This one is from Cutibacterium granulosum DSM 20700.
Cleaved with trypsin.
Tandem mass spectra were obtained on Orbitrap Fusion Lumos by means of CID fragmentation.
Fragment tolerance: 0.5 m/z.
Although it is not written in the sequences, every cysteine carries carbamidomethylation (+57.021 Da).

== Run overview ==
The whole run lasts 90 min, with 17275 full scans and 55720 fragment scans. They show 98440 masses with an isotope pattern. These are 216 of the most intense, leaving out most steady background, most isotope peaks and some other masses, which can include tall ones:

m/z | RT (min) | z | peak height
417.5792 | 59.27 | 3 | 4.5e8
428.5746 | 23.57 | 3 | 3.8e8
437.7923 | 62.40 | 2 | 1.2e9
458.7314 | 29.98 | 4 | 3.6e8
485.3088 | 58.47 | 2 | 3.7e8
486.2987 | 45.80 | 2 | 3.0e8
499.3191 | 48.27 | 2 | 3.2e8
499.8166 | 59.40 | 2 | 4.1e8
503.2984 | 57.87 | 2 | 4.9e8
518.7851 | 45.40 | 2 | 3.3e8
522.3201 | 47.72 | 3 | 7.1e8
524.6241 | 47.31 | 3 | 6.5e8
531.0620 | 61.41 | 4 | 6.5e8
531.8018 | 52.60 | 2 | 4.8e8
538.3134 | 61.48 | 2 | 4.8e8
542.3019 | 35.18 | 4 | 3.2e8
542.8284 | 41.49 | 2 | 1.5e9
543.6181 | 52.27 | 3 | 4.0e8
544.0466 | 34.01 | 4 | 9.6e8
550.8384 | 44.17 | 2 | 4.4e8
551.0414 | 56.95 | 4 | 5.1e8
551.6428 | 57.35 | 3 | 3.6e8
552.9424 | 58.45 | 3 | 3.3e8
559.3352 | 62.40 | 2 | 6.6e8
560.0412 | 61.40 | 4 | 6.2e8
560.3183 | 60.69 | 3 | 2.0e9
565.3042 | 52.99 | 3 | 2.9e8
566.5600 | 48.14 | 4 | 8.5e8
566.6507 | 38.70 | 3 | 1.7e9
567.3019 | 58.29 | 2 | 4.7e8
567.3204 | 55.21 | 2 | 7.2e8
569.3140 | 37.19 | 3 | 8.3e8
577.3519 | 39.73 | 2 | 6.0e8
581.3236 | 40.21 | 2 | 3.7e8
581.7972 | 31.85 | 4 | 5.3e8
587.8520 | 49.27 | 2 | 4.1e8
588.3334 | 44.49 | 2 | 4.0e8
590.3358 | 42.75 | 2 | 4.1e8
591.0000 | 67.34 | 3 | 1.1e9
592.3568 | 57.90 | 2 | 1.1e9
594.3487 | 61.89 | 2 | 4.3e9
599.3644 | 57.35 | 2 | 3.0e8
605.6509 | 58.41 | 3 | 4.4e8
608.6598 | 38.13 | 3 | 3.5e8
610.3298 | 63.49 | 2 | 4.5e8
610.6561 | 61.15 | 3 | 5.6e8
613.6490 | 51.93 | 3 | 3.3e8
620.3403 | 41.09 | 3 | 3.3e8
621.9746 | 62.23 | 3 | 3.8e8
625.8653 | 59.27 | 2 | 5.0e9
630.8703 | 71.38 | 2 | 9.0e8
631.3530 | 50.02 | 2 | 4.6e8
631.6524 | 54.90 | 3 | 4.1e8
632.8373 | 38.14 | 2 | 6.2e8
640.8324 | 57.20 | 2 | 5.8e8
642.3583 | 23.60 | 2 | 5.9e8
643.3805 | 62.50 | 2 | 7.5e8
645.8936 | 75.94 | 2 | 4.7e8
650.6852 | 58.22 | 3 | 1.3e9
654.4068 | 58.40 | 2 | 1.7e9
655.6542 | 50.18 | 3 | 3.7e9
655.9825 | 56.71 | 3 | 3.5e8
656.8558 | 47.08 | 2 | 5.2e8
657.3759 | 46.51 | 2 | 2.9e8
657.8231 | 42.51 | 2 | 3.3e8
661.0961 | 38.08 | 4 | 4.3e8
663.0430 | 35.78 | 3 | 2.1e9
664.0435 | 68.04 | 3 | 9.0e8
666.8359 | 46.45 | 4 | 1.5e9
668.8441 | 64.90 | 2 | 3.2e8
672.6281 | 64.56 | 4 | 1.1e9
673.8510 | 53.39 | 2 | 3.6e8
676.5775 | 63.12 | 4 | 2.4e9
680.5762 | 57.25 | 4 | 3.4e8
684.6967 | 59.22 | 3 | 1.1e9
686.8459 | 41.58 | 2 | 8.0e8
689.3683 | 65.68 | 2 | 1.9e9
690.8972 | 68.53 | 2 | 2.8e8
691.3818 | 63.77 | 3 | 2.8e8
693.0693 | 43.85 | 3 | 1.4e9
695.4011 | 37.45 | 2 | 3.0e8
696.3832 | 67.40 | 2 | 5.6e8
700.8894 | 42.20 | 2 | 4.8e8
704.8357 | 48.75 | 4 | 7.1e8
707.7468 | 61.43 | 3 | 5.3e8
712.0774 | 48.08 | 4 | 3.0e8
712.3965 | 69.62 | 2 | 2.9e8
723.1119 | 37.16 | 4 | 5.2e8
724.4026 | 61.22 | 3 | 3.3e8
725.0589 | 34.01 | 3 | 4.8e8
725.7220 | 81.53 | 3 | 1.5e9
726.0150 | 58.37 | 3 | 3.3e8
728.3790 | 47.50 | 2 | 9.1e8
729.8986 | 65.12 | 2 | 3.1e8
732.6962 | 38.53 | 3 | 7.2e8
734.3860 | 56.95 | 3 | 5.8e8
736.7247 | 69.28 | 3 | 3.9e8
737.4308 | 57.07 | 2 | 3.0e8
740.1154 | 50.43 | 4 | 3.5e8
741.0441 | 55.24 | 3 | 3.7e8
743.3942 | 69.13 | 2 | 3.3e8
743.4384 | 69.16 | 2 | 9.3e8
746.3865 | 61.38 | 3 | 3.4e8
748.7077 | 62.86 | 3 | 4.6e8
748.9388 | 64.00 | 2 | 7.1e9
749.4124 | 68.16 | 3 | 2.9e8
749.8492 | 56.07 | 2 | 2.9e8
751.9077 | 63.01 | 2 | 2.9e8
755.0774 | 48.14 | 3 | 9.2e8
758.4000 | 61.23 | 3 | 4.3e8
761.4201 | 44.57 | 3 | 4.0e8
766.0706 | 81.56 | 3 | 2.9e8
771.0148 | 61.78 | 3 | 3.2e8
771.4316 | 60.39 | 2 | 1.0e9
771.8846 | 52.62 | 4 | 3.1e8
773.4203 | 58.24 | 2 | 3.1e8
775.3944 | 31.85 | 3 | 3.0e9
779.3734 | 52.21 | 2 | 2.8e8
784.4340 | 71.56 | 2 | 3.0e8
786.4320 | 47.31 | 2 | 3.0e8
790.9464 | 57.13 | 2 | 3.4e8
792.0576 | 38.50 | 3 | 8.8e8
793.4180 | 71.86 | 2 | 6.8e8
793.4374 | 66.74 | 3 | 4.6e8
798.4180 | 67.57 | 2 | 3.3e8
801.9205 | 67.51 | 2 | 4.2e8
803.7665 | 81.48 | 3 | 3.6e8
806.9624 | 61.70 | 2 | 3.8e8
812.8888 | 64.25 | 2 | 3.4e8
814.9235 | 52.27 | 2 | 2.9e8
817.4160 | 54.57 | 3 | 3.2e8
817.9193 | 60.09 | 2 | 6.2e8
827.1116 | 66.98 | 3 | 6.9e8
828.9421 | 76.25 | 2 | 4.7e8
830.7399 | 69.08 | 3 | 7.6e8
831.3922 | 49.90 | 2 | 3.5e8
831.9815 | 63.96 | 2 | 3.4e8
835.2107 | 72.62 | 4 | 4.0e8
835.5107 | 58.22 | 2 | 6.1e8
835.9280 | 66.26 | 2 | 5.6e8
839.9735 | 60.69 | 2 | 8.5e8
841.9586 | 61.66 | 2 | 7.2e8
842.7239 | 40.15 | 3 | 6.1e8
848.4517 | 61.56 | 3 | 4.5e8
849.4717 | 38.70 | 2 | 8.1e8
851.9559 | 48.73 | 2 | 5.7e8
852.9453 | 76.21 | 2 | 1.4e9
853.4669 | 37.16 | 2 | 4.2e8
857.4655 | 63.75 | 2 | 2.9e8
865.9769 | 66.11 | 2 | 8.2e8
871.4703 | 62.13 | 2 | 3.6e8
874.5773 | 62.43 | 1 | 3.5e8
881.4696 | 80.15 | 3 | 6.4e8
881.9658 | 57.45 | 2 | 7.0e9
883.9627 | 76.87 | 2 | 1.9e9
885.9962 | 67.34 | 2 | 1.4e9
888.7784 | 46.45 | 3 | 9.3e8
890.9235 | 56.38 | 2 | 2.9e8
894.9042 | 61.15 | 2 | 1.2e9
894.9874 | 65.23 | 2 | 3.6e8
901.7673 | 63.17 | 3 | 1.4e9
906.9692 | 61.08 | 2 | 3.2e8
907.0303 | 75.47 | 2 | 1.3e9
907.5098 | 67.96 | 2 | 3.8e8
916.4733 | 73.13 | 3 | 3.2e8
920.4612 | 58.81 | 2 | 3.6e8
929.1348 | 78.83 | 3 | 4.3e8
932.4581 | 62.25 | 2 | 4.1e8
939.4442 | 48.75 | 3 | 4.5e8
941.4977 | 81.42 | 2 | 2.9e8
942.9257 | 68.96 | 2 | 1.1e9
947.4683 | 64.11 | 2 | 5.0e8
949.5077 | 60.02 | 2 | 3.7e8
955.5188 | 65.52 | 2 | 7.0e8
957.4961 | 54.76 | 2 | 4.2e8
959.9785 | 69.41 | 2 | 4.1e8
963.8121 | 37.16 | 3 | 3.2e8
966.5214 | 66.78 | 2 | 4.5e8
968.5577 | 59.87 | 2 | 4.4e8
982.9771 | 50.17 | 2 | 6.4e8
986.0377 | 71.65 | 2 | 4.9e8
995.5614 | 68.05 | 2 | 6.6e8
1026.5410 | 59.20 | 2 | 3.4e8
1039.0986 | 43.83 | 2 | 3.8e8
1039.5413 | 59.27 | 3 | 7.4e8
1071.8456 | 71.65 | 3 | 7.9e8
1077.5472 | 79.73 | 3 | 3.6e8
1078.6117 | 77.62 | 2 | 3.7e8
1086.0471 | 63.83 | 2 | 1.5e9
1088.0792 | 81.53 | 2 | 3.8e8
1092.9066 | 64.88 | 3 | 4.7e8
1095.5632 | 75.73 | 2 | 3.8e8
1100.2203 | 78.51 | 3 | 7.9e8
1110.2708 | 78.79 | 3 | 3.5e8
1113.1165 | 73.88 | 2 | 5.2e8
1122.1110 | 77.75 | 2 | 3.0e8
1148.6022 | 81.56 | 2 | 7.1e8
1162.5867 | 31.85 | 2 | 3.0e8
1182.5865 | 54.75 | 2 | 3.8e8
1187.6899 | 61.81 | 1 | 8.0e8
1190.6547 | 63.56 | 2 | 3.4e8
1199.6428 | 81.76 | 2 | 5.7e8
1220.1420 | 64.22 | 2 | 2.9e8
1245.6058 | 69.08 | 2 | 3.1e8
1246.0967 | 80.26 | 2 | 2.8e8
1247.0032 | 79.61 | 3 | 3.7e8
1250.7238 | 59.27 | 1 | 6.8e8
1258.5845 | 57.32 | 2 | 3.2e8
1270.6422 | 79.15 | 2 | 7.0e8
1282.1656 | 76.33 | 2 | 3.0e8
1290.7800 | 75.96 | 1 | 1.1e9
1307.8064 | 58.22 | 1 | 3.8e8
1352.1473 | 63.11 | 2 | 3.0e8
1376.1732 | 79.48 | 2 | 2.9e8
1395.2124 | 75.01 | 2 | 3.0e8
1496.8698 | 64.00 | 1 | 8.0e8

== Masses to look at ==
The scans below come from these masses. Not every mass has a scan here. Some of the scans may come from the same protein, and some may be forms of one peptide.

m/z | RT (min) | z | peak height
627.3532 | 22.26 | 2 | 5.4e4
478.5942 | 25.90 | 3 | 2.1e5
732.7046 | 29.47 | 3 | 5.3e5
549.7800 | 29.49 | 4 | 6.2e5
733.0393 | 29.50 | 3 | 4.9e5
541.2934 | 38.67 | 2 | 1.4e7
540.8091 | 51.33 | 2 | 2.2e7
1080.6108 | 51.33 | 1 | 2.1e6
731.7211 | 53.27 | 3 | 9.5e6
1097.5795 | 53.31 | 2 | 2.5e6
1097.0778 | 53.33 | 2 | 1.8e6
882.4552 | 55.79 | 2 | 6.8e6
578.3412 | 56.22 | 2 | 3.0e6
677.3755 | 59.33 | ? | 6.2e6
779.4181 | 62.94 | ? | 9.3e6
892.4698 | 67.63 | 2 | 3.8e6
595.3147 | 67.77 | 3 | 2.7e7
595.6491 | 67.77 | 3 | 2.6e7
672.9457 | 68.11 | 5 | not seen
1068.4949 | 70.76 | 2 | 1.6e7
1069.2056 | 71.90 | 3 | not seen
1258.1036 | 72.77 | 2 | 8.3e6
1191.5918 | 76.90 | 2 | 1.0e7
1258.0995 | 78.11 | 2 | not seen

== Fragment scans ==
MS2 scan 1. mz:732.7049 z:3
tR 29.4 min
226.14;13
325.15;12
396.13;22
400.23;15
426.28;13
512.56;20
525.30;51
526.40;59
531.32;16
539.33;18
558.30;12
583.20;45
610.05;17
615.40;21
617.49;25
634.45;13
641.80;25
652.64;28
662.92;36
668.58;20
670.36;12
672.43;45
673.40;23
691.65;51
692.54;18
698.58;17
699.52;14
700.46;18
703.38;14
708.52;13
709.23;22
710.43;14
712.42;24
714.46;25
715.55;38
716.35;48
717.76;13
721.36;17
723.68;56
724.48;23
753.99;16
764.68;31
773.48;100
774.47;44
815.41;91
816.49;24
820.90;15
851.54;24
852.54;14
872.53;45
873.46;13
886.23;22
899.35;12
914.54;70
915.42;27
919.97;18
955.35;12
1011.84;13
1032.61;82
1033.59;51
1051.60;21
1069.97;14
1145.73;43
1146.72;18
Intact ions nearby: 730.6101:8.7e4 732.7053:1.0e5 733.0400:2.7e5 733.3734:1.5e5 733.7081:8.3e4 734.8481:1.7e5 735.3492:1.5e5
Peptide candidates:
- RQDTQGEVHLCVTGGQAAIR (99%)
From: 6-phosphogluconolactonase (pgl, A0A9X5R363)
Peak identities: 558.30 is y5, 615.40 is y6, 672.43 is y7, 773.48 is y8, 872.53 is y9, 1032.61 is y10, 1145.73 is y11, 641.80 is y12²⁺, 691.65 is y13²⁺, 899.35 is y17²⁺, 400.23 is b3, 815.41 is b7, 914.54 is b8, 1051.60 is b9, 526.40 is b9²⁺, 583.20 is b10²⁺, 662.92 is b11²⁺, 712.42 is b12²⁺, 703.38 is b12-H2O²⁺, 753.99 is b13-H2O²⁺, 1011.84 is b19²⁺ or y19-H2O²⁺, 673.40 is y7 M+1, 774.47 is y8 M+1, 816.49 is b7 M+1, 873.46 is y9 M+1, 915.42 is b8 M+1, 1033.59 is y10 M+1, 1146.72 is y11 M+1

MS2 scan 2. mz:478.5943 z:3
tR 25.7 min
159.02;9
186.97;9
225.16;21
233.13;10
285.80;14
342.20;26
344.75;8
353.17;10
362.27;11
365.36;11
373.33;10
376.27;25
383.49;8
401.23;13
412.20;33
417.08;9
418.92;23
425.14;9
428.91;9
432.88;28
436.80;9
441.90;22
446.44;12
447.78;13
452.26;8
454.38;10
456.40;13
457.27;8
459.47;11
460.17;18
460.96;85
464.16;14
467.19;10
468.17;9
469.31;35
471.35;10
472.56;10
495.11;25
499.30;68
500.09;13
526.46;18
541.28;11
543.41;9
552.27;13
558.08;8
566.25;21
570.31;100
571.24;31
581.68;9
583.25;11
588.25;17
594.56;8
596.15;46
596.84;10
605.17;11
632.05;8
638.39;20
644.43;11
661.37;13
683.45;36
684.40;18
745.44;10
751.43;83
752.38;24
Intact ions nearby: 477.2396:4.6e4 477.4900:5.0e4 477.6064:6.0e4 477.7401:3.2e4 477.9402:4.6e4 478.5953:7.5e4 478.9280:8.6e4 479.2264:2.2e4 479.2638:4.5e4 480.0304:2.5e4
Peptide candidates:
- SHQVWLIASGAHK (99%)
From: 6-phosphogluconolactonase (pgl, A0A9X5R363)
Peak identities: 412.20 is y4, 499.30 is y5, 570.31 is y6, 285.80 is y6²⁺, 683.45 is y7, 342.20 is y7²⁺, 541.28 is y10²⁺, 225.16 is b2, 353.17 is b3, 452.26 is b4, 638.39 is b5, 751.43 is b6, 376.27 is b6²⁺, 432.88 is b7²⁺, 644.43 is b12²⁺, 571.24 is y6 M+1, 684.40 is y7 M+1, 752.38 is b6 M+1

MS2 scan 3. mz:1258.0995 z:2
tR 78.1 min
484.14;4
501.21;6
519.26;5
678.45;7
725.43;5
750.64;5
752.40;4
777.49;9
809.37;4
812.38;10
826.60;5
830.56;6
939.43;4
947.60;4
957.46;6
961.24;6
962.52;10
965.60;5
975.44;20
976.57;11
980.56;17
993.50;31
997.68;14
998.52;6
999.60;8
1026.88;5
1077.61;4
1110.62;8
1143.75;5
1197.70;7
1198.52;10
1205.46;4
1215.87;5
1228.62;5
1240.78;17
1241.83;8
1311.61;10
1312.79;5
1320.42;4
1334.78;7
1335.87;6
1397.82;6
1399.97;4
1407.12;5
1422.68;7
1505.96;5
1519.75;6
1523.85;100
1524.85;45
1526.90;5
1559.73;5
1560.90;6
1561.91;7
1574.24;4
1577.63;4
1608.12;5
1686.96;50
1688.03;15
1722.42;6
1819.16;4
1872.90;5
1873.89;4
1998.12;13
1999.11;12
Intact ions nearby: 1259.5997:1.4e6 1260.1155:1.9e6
Peptide candidates:
- NSMGQPTLYPDNSLGYVENFIR (90%)
From: Citrate synthase (L860_06925, A0A9X5R0P0)
Peak identities: 678.45 is y5, 777.49 is y6, 997.68 is y8, 1110.62 is y9, 1197.70 is y10, 1311.61 is y11, 1523.85 is y13, 1686.96 is y14, 1998.12 is y17, 999.60 is y17²⁺, 980.56 is y8-NH3, 1505.96 is y13-H2O, 501.21 is b5-NH3, 812.38 is b8-NH3, 975.44 is b9-NH3, 976.57 is b9-NH3 M+1, 998.52 is y8 M+1, 1312.79 is y11 M+1, 1524.85 is y13 M+1, 1688.03 is y14 M+1, 1999.11 is y17 M+1

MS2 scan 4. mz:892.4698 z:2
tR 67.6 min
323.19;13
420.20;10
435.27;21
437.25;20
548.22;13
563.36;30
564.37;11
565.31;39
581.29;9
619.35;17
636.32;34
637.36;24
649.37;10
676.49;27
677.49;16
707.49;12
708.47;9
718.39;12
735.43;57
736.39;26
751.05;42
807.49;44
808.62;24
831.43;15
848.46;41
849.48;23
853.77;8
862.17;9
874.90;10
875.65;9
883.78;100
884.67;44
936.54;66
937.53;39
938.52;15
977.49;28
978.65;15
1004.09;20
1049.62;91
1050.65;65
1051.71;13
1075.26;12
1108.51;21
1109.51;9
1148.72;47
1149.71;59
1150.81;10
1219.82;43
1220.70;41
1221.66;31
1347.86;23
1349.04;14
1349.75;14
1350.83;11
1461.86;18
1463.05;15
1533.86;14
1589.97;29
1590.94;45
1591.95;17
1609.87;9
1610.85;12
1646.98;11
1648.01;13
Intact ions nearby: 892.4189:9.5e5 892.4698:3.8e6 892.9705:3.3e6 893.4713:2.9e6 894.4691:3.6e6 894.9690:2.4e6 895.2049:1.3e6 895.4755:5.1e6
Peptide candidates:
- HGGANQAVIEMLQFIR (99%)
From: Citrate synthase (L860_06925, A0A9X5R0P0)
Peak identities: 435.27 is y3, 563.36 is y4, 676.49 is y5, 807.49 is y6, 936.54 is y7, 1049.62 is y8, 1148.72 is y9, 1219.82 is y10, 1347.86 is y11, 1461.86 is y12, 1589.97 is y14, 1646.98 is y15, 323.19 is b4, 437.25 is b5, 565.31 is b6, 636.32 is b7, 735.43 is b8, 848.46 is b9, 977.49 is b10, 1108.51 is b11, 1349.75 is b13, 1609.87 is b15, 420.20 is b5-NH3, 548.22 is b6-NH3, 619.35 is b7-NH3, 718.39 is b8-NH3, 831.43 is b9-NH3, 883.78 is prec-H2O²⁺, 564.37 is y4 M+1, 736.39 is b8 M+1, 808.62 is y6 M+1, 849.48 is b9 M+1, 937.53 is y7 M+1, 978.65 is b10 M+1, 1050.65 is y8 M+1, 1109.51 is b11 M+1, 1220.70 is y10 M+1, 1349.04 is y11 M+1, 1350.83 is b13 M+1, 1463.05 is y12 M+1, 1648.01 is y15 M+1

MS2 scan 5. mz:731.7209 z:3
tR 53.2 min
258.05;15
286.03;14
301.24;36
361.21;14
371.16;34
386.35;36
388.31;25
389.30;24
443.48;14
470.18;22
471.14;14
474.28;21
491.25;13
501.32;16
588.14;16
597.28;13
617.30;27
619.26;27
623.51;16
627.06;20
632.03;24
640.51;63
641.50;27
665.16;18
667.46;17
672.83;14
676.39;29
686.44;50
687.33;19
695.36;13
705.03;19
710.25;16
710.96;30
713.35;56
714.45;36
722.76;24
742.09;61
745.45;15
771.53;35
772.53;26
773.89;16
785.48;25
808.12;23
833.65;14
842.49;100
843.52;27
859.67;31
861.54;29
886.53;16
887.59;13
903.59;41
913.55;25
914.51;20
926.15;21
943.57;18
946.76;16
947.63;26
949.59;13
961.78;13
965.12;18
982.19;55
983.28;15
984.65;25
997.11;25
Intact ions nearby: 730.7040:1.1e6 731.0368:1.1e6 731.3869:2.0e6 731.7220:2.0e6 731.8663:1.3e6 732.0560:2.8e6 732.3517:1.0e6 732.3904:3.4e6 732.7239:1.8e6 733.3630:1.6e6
Peptide candidates:
- MVASSGANLHAAVAAGVNALSGPK (90%)
From: Citrate synthase (L860_06925, A0A9X5R0P0)
Peak identities: 301.24 is y3, 388.31 is y4, 501.32 is y5, 686.44 is y7, 785.48 is y8, 842.49 is y9, 913.55 is y10, 984.65 is y11, 859.67 is y19²⁺, 946.76 is y21²⁺, 982.19 is y22²⁺, 676.39 is b15²⁺, 705.03 is b16²⁺, 745.45 is b17-H2O²⁺, 361.21 is a4, 687.33 is y7 M+1, 843.52 is y9 M+1

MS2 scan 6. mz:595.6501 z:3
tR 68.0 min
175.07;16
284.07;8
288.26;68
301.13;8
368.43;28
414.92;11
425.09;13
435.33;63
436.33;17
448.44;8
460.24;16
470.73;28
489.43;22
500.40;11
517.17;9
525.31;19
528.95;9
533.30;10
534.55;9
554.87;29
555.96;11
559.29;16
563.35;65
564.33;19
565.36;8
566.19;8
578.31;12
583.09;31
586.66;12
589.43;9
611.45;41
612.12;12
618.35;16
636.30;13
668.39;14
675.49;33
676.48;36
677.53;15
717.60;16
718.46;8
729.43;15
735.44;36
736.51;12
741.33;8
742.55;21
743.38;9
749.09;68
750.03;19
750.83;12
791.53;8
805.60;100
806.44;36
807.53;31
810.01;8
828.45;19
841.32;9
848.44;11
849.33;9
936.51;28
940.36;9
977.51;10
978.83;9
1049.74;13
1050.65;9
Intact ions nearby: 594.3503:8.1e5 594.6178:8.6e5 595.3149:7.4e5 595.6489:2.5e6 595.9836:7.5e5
Peptide candidates:
- HGGANQAVIEMLQFIR via the M+1 peak (99%)
From: Citrate synthase (L860_06925, A0A9X5R0P0)
Peak identities: 175.07 is y1, 288.26 is y2, 435.33 is y3, 563.35 is y4, 676.48 is y5, 807.53 is y6, 936.51 is y7, 1049.74 is y8, 525.31 is y8²⁺, 636.30 is b7, 735.44 is b8, 368.43 is b8²⁺, 848.44 is b9, 425.09 is b9²⁺, 977.51 is b10, 489.43 is b10²⁺, 554.87 is b11²⁺, 611.45 is b12²⁺, 675.49 is b13²⁺, 749.09 is b14²⁺, 805.60 is b15²⁺, 618.35 is b7-H2O, 589.43 is prec-H2O³⁺, 436.33 is y3 M+1, 564.33 is y4 M+1, 677.53 is y5 M+1, 736.51 is b8 M+1, 1050.65 is y8 M+1

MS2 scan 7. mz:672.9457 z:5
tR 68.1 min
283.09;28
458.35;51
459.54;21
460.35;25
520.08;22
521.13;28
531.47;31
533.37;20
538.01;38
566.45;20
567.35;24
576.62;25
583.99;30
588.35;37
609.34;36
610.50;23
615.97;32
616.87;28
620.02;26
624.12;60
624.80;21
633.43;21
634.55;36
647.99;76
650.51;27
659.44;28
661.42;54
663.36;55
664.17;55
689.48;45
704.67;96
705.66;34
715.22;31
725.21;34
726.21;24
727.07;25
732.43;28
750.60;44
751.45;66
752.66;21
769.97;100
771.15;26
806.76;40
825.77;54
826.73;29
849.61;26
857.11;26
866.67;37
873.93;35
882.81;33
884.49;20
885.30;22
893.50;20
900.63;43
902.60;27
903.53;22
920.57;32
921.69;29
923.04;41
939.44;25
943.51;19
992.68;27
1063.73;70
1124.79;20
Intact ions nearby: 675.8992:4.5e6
Peptide candidates:
- RSHPMPVLSAGIMALSTFSGSTAEKDLDSLNK (99%)
From: Citrate synthase (L860_06925, A0A9X5R0P0)
Peak identities: 689.48 is y6, 531.47 is y9²⁺, 857.11 is y16²⁺, 900.63 is y17²⁺, 609.34 is b5, 624.12 is b12²⁺, 725.21 is b14²⁺, 992.68 is y19²⁺ or b19²⁺

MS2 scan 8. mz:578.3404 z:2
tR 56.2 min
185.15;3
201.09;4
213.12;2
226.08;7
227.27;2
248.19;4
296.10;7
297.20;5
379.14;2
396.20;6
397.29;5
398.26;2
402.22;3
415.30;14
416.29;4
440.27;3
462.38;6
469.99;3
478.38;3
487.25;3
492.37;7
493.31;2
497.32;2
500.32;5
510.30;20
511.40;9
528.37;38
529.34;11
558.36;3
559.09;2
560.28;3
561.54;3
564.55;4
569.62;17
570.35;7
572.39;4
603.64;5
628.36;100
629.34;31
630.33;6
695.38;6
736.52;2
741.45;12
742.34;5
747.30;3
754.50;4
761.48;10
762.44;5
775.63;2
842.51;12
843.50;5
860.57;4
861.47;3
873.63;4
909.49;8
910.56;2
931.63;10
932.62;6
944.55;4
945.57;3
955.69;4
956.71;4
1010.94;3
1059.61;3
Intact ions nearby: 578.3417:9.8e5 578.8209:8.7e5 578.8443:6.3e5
Peptide candidates:
- ISLTLPEINR (99%)
From: 6-phosphogluconolactonase (pgl, A0A9X5R363)
Peak identities: 402.22 is y3, 628.36 is y5, 741.45 is y6, 842.51 is y7, 201.09 is b2, 415.30 is b4, 528.37 is b5, 754.50 is b7, 510.30 is b5-H2O, 736.52 is b7-H2O, 569.62 is prec-H2O²⁺, 416.29 is b4 M+1, 511.40 is b5-H2O M+1, 529.34 is b5 M+1, 629.34 is y5 M+1, 742.34 is y6 M+1, 843.50 is y7 M+1

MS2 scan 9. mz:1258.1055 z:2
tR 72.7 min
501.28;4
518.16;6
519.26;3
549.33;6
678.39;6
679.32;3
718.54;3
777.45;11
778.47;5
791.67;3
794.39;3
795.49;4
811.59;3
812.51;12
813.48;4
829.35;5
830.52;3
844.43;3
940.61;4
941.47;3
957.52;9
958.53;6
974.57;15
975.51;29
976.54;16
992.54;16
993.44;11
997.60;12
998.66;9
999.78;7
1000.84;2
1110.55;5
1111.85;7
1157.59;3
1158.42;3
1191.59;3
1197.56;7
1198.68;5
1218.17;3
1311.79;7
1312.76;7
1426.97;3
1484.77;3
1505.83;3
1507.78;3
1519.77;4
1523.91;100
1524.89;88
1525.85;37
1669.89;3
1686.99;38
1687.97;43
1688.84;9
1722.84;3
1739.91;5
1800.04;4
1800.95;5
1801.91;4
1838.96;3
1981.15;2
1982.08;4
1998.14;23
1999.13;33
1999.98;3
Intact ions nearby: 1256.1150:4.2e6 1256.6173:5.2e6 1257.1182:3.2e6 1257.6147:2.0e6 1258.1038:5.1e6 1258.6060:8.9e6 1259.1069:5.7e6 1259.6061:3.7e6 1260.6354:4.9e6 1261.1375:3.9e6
The same precursor as scan 3, but 5 min earlier. Shared peaks include that scan's y6, y8, y9, y10, y11, y13, y14 and y17.
Peptide candidates:
- NSMGQPTLYPDNSLGYVENFIR (99%)
From: Citrate synthase (L860_06925, A0A9X5R0P0)
Peak identities: 549.33 is y4, 678.39 is y5, 777.45 is y6, 940.61 is y7, 997.60 is y8, 1110.55 is y9, 1197.56 is y10, 1311.79 is y11, 1426.97 is y12, 1523.91 is y13, 1686.99 is y14, 1800.04 is y15, 1998.14 is y17, 1157.59 is y20²⁺, 518.16 is b5, 829.35 is b8, 992.54 is b9, 1505.83 is y13-H2O, 1669.89 is y14-NH3, 1981.15 is y17-NH3, 501.28 is b5-NH3, 811.59 is b8-H2O, 812.51 is b8-NH3, 974.57 is b9-H2O, 975.51 is b9-NH3, 519.26 is b5 M+1, 679.32 is y5 M+1, 778.47 is y6 M+1, 813.48 is b8-NH3 M+1, 830.52 is b8 M+1, 976.54 is b9-NH3 M+1, 993.44 is b9 M+1, 998.66 is y8 M+1, 1198.68 is y10 M+1, 1524.89 is y13 M+1, 1687.97 is y14 M+1, 1800.95 is y15 M+1, 1999.13 is y17 M+1

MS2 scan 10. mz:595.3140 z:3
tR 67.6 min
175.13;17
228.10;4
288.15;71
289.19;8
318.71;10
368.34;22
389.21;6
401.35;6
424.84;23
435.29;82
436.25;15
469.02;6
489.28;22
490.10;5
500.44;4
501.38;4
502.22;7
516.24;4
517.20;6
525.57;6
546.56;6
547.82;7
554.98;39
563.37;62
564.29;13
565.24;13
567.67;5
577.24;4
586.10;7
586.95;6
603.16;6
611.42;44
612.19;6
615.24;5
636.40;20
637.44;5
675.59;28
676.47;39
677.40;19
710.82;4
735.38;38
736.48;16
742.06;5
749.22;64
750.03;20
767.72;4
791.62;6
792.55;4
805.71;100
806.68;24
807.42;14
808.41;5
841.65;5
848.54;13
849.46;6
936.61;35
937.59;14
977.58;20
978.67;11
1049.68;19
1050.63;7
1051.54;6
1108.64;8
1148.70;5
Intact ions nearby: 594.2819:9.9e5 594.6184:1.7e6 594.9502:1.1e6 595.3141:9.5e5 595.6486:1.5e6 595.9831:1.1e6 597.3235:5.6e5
The same neutral mass as scan 4, in a different charge state and at about the same time. Recurring here: scan 4's b11, y3, y4, y5, y6, y7, y8 and y9.
Peptide candidates:
- HGGANQAVIEMLQFIR (99%)
From: Citrate synthase (L860_06925, A0A9X5R0P0)
Peak identities: 175.13 is y1, 288.15 is y2, 435.29 is y3, 563.37 is y4, 676.47 is y5, 807.42 is y6, 936.61 is y7, 469.02 is y7²⁺, 1049.68 is y8, 525.57 is y8²⁺, 1148.70 is y9, 636.40 is b7, 318.71 is b7²⁺, 735.38 is b8, 368.34 is b8²⁺, 848.54 is b9, 424.84 is b9²⁺, 977.58 is b10, 489.28 is b10²⁺, 1108.64 is b11, 554.98 is b11²⁺, 611.42 is b12²⁺, 675.59 is b13²⁺, 749.22 is b14²⁺, 805.71 is b15²⁺, 436.25 is y3 M+1, 564.29 is y4 M+1, 637.44 is b7 M+1, 677.40 is y5 M+1, 736.48 is b8 M+1, 808.41 is y6 M+1, 849.46 is b9 M+1, 937.59 is y7 M+1, 978.67 is b10 M+1, 1050.63 is y8 M+1

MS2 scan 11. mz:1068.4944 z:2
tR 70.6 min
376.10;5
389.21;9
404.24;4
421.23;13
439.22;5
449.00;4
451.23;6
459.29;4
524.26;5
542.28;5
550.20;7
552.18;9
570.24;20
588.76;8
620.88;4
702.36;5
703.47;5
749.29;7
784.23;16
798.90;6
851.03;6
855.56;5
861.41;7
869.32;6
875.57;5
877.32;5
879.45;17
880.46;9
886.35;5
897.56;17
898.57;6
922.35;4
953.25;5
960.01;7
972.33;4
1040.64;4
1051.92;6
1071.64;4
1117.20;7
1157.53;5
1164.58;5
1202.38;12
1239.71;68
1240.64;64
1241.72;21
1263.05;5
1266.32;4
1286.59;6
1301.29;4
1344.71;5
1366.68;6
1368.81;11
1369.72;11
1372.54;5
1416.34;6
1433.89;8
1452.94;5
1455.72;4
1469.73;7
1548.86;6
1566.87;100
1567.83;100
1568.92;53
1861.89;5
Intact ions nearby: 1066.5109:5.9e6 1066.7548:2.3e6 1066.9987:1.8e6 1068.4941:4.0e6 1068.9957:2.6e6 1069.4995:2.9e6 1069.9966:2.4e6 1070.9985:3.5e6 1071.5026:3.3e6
Peptide candidates:
- MSFGFPTEPYEFNEAITR (99%)
From: Citrate synthase (L860_06925, A0A9X5R0P0)
Peak identities: 389.21 is y3, 1239.71 is y10, 1368.81 is y11, 1469.73 is y12, 1566.87 is y13, 784.23 is y13²⁺, 570.24 is b5, 897.56 is b8, 1157.53 is b10, 1286.59 is b11, 1433.89 is b12, 1548.86 is y13-H2O, 552.18 is b5-H2O, 879.45 is b8-H2O, 542.28 is a5, 880.46 is b8-H2O M+1, 898.57 is b8 M+1, 1240.64 is y10 M+1, 1369.72 is y11 M+1, 1567.83 is y13 M+1

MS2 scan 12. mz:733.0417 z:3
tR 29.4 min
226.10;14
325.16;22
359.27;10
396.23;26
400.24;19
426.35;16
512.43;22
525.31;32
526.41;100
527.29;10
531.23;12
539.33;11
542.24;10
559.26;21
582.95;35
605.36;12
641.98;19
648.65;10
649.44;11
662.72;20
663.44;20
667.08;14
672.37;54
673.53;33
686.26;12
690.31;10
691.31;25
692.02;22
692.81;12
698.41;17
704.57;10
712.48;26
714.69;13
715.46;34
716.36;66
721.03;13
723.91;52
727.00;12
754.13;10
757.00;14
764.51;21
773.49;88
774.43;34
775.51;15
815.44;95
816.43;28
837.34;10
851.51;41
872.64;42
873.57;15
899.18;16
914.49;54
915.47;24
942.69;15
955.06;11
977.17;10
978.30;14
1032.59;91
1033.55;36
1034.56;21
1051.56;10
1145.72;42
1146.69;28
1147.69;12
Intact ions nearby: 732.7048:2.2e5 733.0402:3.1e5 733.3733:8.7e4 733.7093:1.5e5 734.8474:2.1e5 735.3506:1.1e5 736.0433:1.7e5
Peptide candidates:
- RQDTQGEVHLCVTGGQAAIR via the M+1 peak (99%)
From: 6-phosphogluconolactonase (pgl, A0A9X5R363)
Peak identities: 359.27 is y3, 672.37 is y7, 773.49 is y8, 872.64 is y9, 1032.59 is y10, 1145.72 is y11, 641.98 is y12²⁺, 691.31 is y13²⁺, 899.18 is y17²⁺, 400.24 is b3, 686.26 is b6, 815.44 is b7, 914.49 is b8, 1051.56 is b9, 526.41 is b9²⁺, 582.95 is b10²⁺, 662.72 is b11²⁺, 712.48 is b12²⁺, 955.06 is b18²⁺, 754.13 is b13-H2O²⁺, 727.00 is prec-H2O³⁺, 774.43 is y8 M+1, 816.43 is b7 M+1, 873.57 is y9 M+1, 915.47 is b8 M+1, 1033.55 is y10 M+1, 1146.69 is y11 M+1

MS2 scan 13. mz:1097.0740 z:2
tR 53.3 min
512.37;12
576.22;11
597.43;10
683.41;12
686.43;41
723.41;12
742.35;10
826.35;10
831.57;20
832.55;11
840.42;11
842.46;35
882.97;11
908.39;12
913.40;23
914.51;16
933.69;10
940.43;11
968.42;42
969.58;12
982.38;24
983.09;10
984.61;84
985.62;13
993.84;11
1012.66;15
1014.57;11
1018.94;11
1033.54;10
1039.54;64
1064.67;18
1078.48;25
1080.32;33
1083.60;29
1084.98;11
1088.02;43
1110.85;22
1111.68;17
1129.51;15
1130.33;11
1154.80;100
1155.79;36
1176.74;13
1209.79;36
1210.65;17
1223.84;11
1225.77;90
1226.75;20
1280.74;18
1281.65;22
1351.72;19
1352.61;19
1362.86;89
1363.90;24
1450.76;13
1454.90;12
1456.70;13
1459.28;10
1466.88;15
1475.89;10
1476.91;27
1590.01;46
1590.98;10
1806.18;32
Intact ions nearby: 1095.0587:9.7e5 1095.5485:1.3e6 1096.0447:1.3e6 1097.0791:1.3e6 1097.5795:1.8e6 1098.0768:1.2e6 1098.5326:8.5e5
The same neutral mass as scan 5, in a different charge state and at about the same time. Shared peaks include that scan's y7, y9, y10, y11 and y22²⁺.
Peptide candidates:
- MVASSGANLHAAVAAGVNALSGPK (99%)
From: Citrate synthase (L860_06925, A0A9X5R0P0)
Peak identities: 686.43 is y7, 842.46 is y9, 913.40 is y10, 984.61 is y11, 1083.60 is y12, 1154.80 is y13, 1225.77 is y14, 1362.86 is y15, 1475.89 is y16, 1590.01 is y17, 982.38 is y22²⁺, 831.57 is b9, 968.42 is b10, 1039.54 is b11, 1209.79 is b13, 1280.74 is b14, 1351.72 is b15, 1806.18 is b20, 576.22 is a7, 940.43 is a10, 1088.02 is prec-H2O²⁺, 832.55 is b9 M+1, 914.51 is y10 M+1, 969.58 is b10 M+1, 985.62 is y11 M+1, 1155.79 is y13 M+1, 1210.65 is b13 M+1, 1226.75 is y14 M+1, 1352.61 is b15 M+1, 1363.90 is y15 M+1, 1590.98 is y17 M+1

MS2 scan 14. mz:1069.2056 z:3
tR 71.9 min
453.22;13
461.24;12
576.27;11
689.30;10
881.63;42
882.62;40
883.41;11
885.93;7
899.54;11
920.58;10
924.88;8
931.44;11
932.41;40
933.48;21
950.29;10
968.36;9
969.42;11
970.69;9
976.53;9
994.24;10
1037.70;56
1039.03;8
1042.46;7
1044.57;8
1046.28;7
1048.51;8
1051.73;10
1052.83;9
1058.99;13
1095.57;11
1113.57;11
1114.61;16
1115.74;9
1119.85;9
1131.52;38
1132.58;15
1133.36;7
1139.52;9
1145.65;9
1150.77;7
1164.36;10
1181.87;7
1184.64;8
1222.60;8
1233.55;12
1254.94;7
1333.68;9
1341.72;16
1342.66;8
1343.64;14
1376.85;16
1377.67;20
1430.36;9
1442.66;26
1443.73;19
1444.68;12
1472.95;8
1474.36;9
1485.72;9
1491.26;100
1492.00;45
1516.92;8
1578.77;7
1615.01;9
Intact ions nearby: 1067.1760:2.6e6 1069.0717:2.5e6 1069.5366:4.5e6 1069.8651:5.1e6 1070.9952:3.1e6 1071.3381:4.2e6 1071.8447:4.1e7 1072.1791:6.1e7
Peptide candidates:
- SHPMPVLSAGIMALSTFSGSTAEKDLDSLNK via the M+1 peak (90%)
From: Citrate synthase (L860_06925, A0A9X5R0P0)
Peak identities: 461.24 is y4, 576.27 is y5, 932.41 is y8, 1132.58 is y10, 1233.55 is y11, 1377.67 is y13, 1222.60 is y24²⁺, 885.93 is y26³⁺, 1376.85 is y27²⁺, 1442.66 is y28²⁺, 994.24 is y29³⁺, 453.22 is b4, 920.58 is b9, 1472.95 is b29²⁺, 1044.57 is y9-NH3, 689.30 is y6 or y13²⁺, 1114.61 is y21²⁺ or y10-H2O, 933.48 is y8 M+1

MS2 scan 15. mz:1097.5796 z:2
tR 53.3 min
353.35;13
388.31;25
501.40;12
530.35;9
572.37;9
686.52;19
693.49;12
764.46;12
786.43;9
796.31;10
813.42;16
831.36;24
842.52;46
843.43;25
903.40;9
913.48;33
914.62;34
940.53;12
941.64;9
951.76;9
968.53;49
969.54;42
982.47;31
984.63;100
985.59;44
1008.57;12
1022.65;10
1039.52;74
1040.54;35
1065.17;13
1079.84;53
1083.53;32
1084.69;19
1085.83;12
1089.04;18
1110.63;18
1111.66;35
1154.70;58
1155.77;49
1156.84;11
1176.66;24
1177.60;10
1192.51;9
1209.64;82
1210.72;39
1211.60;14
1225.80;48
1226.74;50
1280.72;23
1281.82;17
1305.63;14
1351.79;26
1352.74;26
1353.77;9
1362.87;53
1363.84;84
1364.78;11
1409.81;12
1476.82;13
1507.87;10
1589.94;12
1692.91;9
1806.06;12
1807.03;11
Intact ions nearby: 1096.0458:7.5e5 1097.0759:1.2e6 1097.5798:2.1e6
Peptide candidates:
- MVASSGANLHAAVAAGVNALSGPK via the M+1 peak (95%)
- MVASSGANLHAAVAAGVN(+0.98)ALSGPK (5%)
A deamidated peptide is hard to tell from a heavier isotope of the unmodified one.
From: Citrate synthase (L860_06925, A0A9X5R0P0)
Peak identities, assuming the first: 388.31 is y4, 501.40 is y5, 572.37 is y6, 686.52 is y7, 842.52 is y9, 913.48 is y10, 984.63 is y11, 1083.53 is y12, 1154.70 is y13, 1225.80 is y14, 1362.87 is y15, 1589.94 is y17, 982.47 is y22²⁺, 831.36 is b9, 968.53 is b10, 1039.52 is b11, 1110.63 is b12, 1209.64 is b13, 1280.72 is b14, 1351.79 is b15, 1507.87 is b17, 1692.91 is b19, 1806.06 is b20, 813.42 is b9-H2O, 940.53 is a10, 1022.65 is b11-NH3 or y23-H2O²⁺, 843.43 is y9 M+1, 985.59 is y11 M+1, 1040.54 is b11 M+1, 1084.69 is y12 M+1, 1155.77 is y13 M+1, 1210.72 is b13 M+1, 1281.82 is b14 M+1, 1352.74 is b15 M+1, 1807.03 is b20 M+1

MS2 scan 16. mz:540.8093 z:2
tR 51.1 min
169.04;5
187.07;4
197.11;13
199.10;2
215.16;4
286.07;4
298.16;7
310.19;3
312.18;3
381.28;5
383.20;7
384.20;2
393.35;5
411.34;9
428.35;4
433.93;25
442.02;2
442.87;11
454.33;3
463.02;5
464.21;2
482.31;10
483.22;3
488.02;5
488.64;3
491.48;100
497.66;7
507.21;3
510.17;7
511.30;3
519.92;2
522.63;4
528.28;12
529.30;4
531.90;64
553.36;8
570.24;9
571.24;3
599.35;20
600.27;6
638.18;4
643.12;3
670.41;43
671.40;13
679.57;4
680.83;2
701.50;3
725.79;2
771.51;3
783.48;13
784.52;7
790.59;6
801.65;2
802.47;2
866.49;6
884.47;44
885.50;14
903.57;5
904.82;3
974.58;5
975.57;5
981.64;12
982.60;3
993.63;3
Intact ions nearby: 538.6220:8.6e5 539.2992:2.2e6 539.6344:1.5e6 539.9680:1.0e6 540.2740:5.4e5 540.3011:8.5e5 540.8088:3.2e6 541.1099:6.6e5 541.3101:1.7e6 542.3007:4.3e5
Peptide candidates:
- VPTLAAFAYK (99%)
From: Citrate synthase (L860_06925, A0A9X5R0P0)
Peak identities: 310.19 is y2, 381.28 is y3, 528.28 is y4, 599.35 is y5, 670.41 is y6, 783.48 is y7, 884.47 is y8, 442.87 is y8²⁺, 981.64 is y9, 491.48 is y9²⁺, 197.11 is b2, 298.16 is b3, 411.34 is b4, 482.31 is b5, 553.36 is b6, 771.51 is b8, 866.49 is y8-H2O, 433.93 is y8-H2O²⁺, 393.35 is b4-H2O, 454.33 is a5, 531.90 is prec-H2O²⁺, 483.22 is b5 M+1, 529.30 is y4 M+1, 600.27 is y5 M+1, 671.40 is y6 M+1, 784.52 is y7 M+1, 885.50 is y8 M+1, 982.60 is y9 M+1

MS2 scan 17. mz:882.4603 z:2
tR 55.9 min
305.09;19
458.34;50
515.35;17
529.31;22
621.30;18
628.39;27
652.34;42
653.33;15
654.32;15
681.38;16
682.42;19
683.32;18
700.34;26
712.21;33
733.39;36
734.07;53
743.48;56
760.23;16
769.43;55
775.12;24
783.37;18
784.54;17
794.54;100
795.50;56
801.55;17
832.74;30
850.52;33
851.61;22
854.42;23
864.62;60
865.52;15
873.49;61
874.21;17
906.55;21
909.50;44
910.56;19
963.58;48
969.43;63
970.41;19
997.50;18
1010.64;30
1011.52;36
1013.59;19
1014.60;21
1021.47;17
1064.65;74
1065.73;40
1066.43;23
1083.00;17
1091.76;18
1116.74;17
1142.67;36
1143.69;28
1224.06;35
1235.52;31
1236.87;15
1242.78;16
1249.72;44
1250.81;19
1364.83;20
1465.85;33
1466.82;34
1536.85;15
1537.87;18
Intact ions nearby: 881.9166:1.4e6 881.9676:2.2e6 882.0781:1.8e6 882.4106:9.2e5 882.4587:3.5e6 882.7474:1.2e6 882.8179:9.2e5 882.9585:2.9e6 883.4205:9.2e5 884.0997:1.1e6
Peptide candidates:
- VQATDGQTGYDVAGLLR (90%)
From: Citrate synthase (L860_06925, A0A9X5R0P0)
Peak identities: 458.34 is y4, 529.31 is y5, 628.39 is y6, 743.48 is y7, 906.55 is y8, 963.58 is y9, 1064.65 is y10, 1249.72 is y12, 1364.83 is y13, 1465.85 is y14, 733.39 is y14²⁺, 1536.85 is y15, 515.35 is b5, 700.34 is b7, 801.55 is b8, 1021.47 is b10, 1235.52 is b12, 682.42 is b7-H2O, 783.37 is b8-H2O, 873.49 is prec-H2O²⁺, 1065.73 is y10 M+1, 1250.81 is y12 M+1, 1466.82 is y14 M+1, 1537.87 is y15 M+1

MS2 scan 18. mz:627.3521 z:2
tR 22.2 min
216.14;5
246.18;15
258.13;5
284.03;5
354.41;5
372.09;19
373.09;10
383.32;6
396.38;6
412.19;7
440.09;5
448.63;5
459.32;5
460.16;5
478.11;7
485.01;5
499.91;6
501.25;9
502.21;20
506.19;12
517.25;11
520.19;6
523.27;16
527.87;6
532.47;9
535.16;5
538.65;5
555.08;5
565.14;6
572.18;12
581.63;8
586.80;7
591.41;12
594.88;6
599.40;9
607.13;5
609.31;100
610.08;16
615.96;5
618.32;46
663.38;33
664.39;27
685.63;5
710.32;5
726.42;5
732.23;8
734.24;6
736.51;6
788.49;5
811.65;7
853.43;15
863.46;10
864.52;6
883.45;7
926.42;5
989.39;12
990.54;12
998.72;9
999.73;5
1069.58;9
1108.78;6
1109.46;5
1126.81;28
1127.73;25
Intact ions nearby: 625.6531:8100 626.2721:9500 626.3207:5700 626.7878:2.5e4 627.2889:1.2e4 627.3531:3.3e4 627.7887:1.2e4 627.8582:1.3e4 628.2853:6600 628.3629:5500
Peptide candidates: unassigned

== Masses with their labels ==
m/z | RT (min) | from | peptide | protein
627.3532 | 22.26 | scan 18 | not assigned | -
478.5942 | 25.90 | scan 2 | SHQVWLIASGAHK | pgl
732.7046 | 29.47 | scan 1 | RQDTQGEVHLCVTGGQAAIR | pgl
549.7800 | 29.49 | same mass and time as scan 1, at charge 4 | RQDTQGEVHLCVTGGQAAIR | pgl
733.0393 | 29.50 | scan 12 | RQDTQGEVHLCVTGGQAAIR via the M+1 peak | pgl
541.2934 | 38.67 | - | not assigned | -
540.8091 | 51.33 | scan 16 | VPTLAAFAYK | Citrate synthase (A0A9X5R0P0)
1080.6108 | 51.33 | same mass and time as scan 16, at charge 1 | VPTLAAFAYK | Citrate synthase (A0A9X5R0P0)
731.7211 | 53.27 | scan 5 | MVASSGANLHAAVAAGVNALSGPK | Citrate synthase (A0A9X5R0P0)
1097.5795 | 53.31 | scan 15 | MVASSGANLHAAVAAGVNALSGPK via the M+1 peak | Citrate synthase (A0A9X5R0P0)
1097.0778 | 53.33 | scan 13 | MVASSGANLHAAVAAGVNALSGPK | Citrate synthase (A0A9X5R0P0)
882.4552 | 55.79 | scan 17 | VQATDGQTGYDVAGLLR | Citrate synthase (A0A9X5R0P0)
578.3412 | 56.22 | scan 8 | ISLTLPEINR | pgl
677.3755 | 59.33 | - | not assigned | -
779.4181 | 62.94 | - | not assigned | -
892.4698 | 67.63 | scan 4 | HGGANQAVIEMLQFIR | Citrate synthase (A0A9X5R0P0)
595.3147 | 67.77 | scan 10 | HGGANQAVIEMLQFIR | Citrate synthase (A0A9X5R0P0)
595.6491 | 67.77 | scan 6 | HGGANQAVIEMLQFIR via the M+1 peak | Citrate synthase (A0A9X5R0P0)
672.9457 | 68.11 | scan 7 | RSHPMPVLSAGIMALSTFSGSTAEKDLDSLNK | Citrate synthase (A0A9X5R0P0)
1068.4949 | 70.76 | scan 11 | MSFGFPTEPYEFNEAITR | Citrate synthase (A0A9X5R0P0)
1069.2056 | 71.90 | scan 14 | SHPMPVLSAGIMALSTFSGSTAEKDLDSLNK via the M+1 peak | Citrate synthase (A0A9X5R0P0)
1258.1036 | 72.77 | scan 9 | NSMGQPTLYPDNSLGYVENFIR | Citrate synthase (A0A9X5R0P0)
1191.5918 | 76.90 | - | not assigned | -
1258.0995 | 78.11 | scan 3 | NSMGQPTLYPDNSLGYVENFIR | Citrate synthase (A0A9X5R0P0)

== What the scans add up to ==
- Scans 1, 2, 8 and 12: 3 peptides of 6-phosphogluconolactonase (pgl, A0A9X5R363). These scans cover residues 30-49 and 178-200 of its 244 residues.
- Scans 3, 4, 5, 6, 7, 9, 10, 11, 13, 14, 15, 16 and 17: 8 peptides of Citrate synthase (L860_06925, A0A9X5R0P0). These scans cover residues 19-35, 127-158, 167-216 and 239-278 of its 427 residues.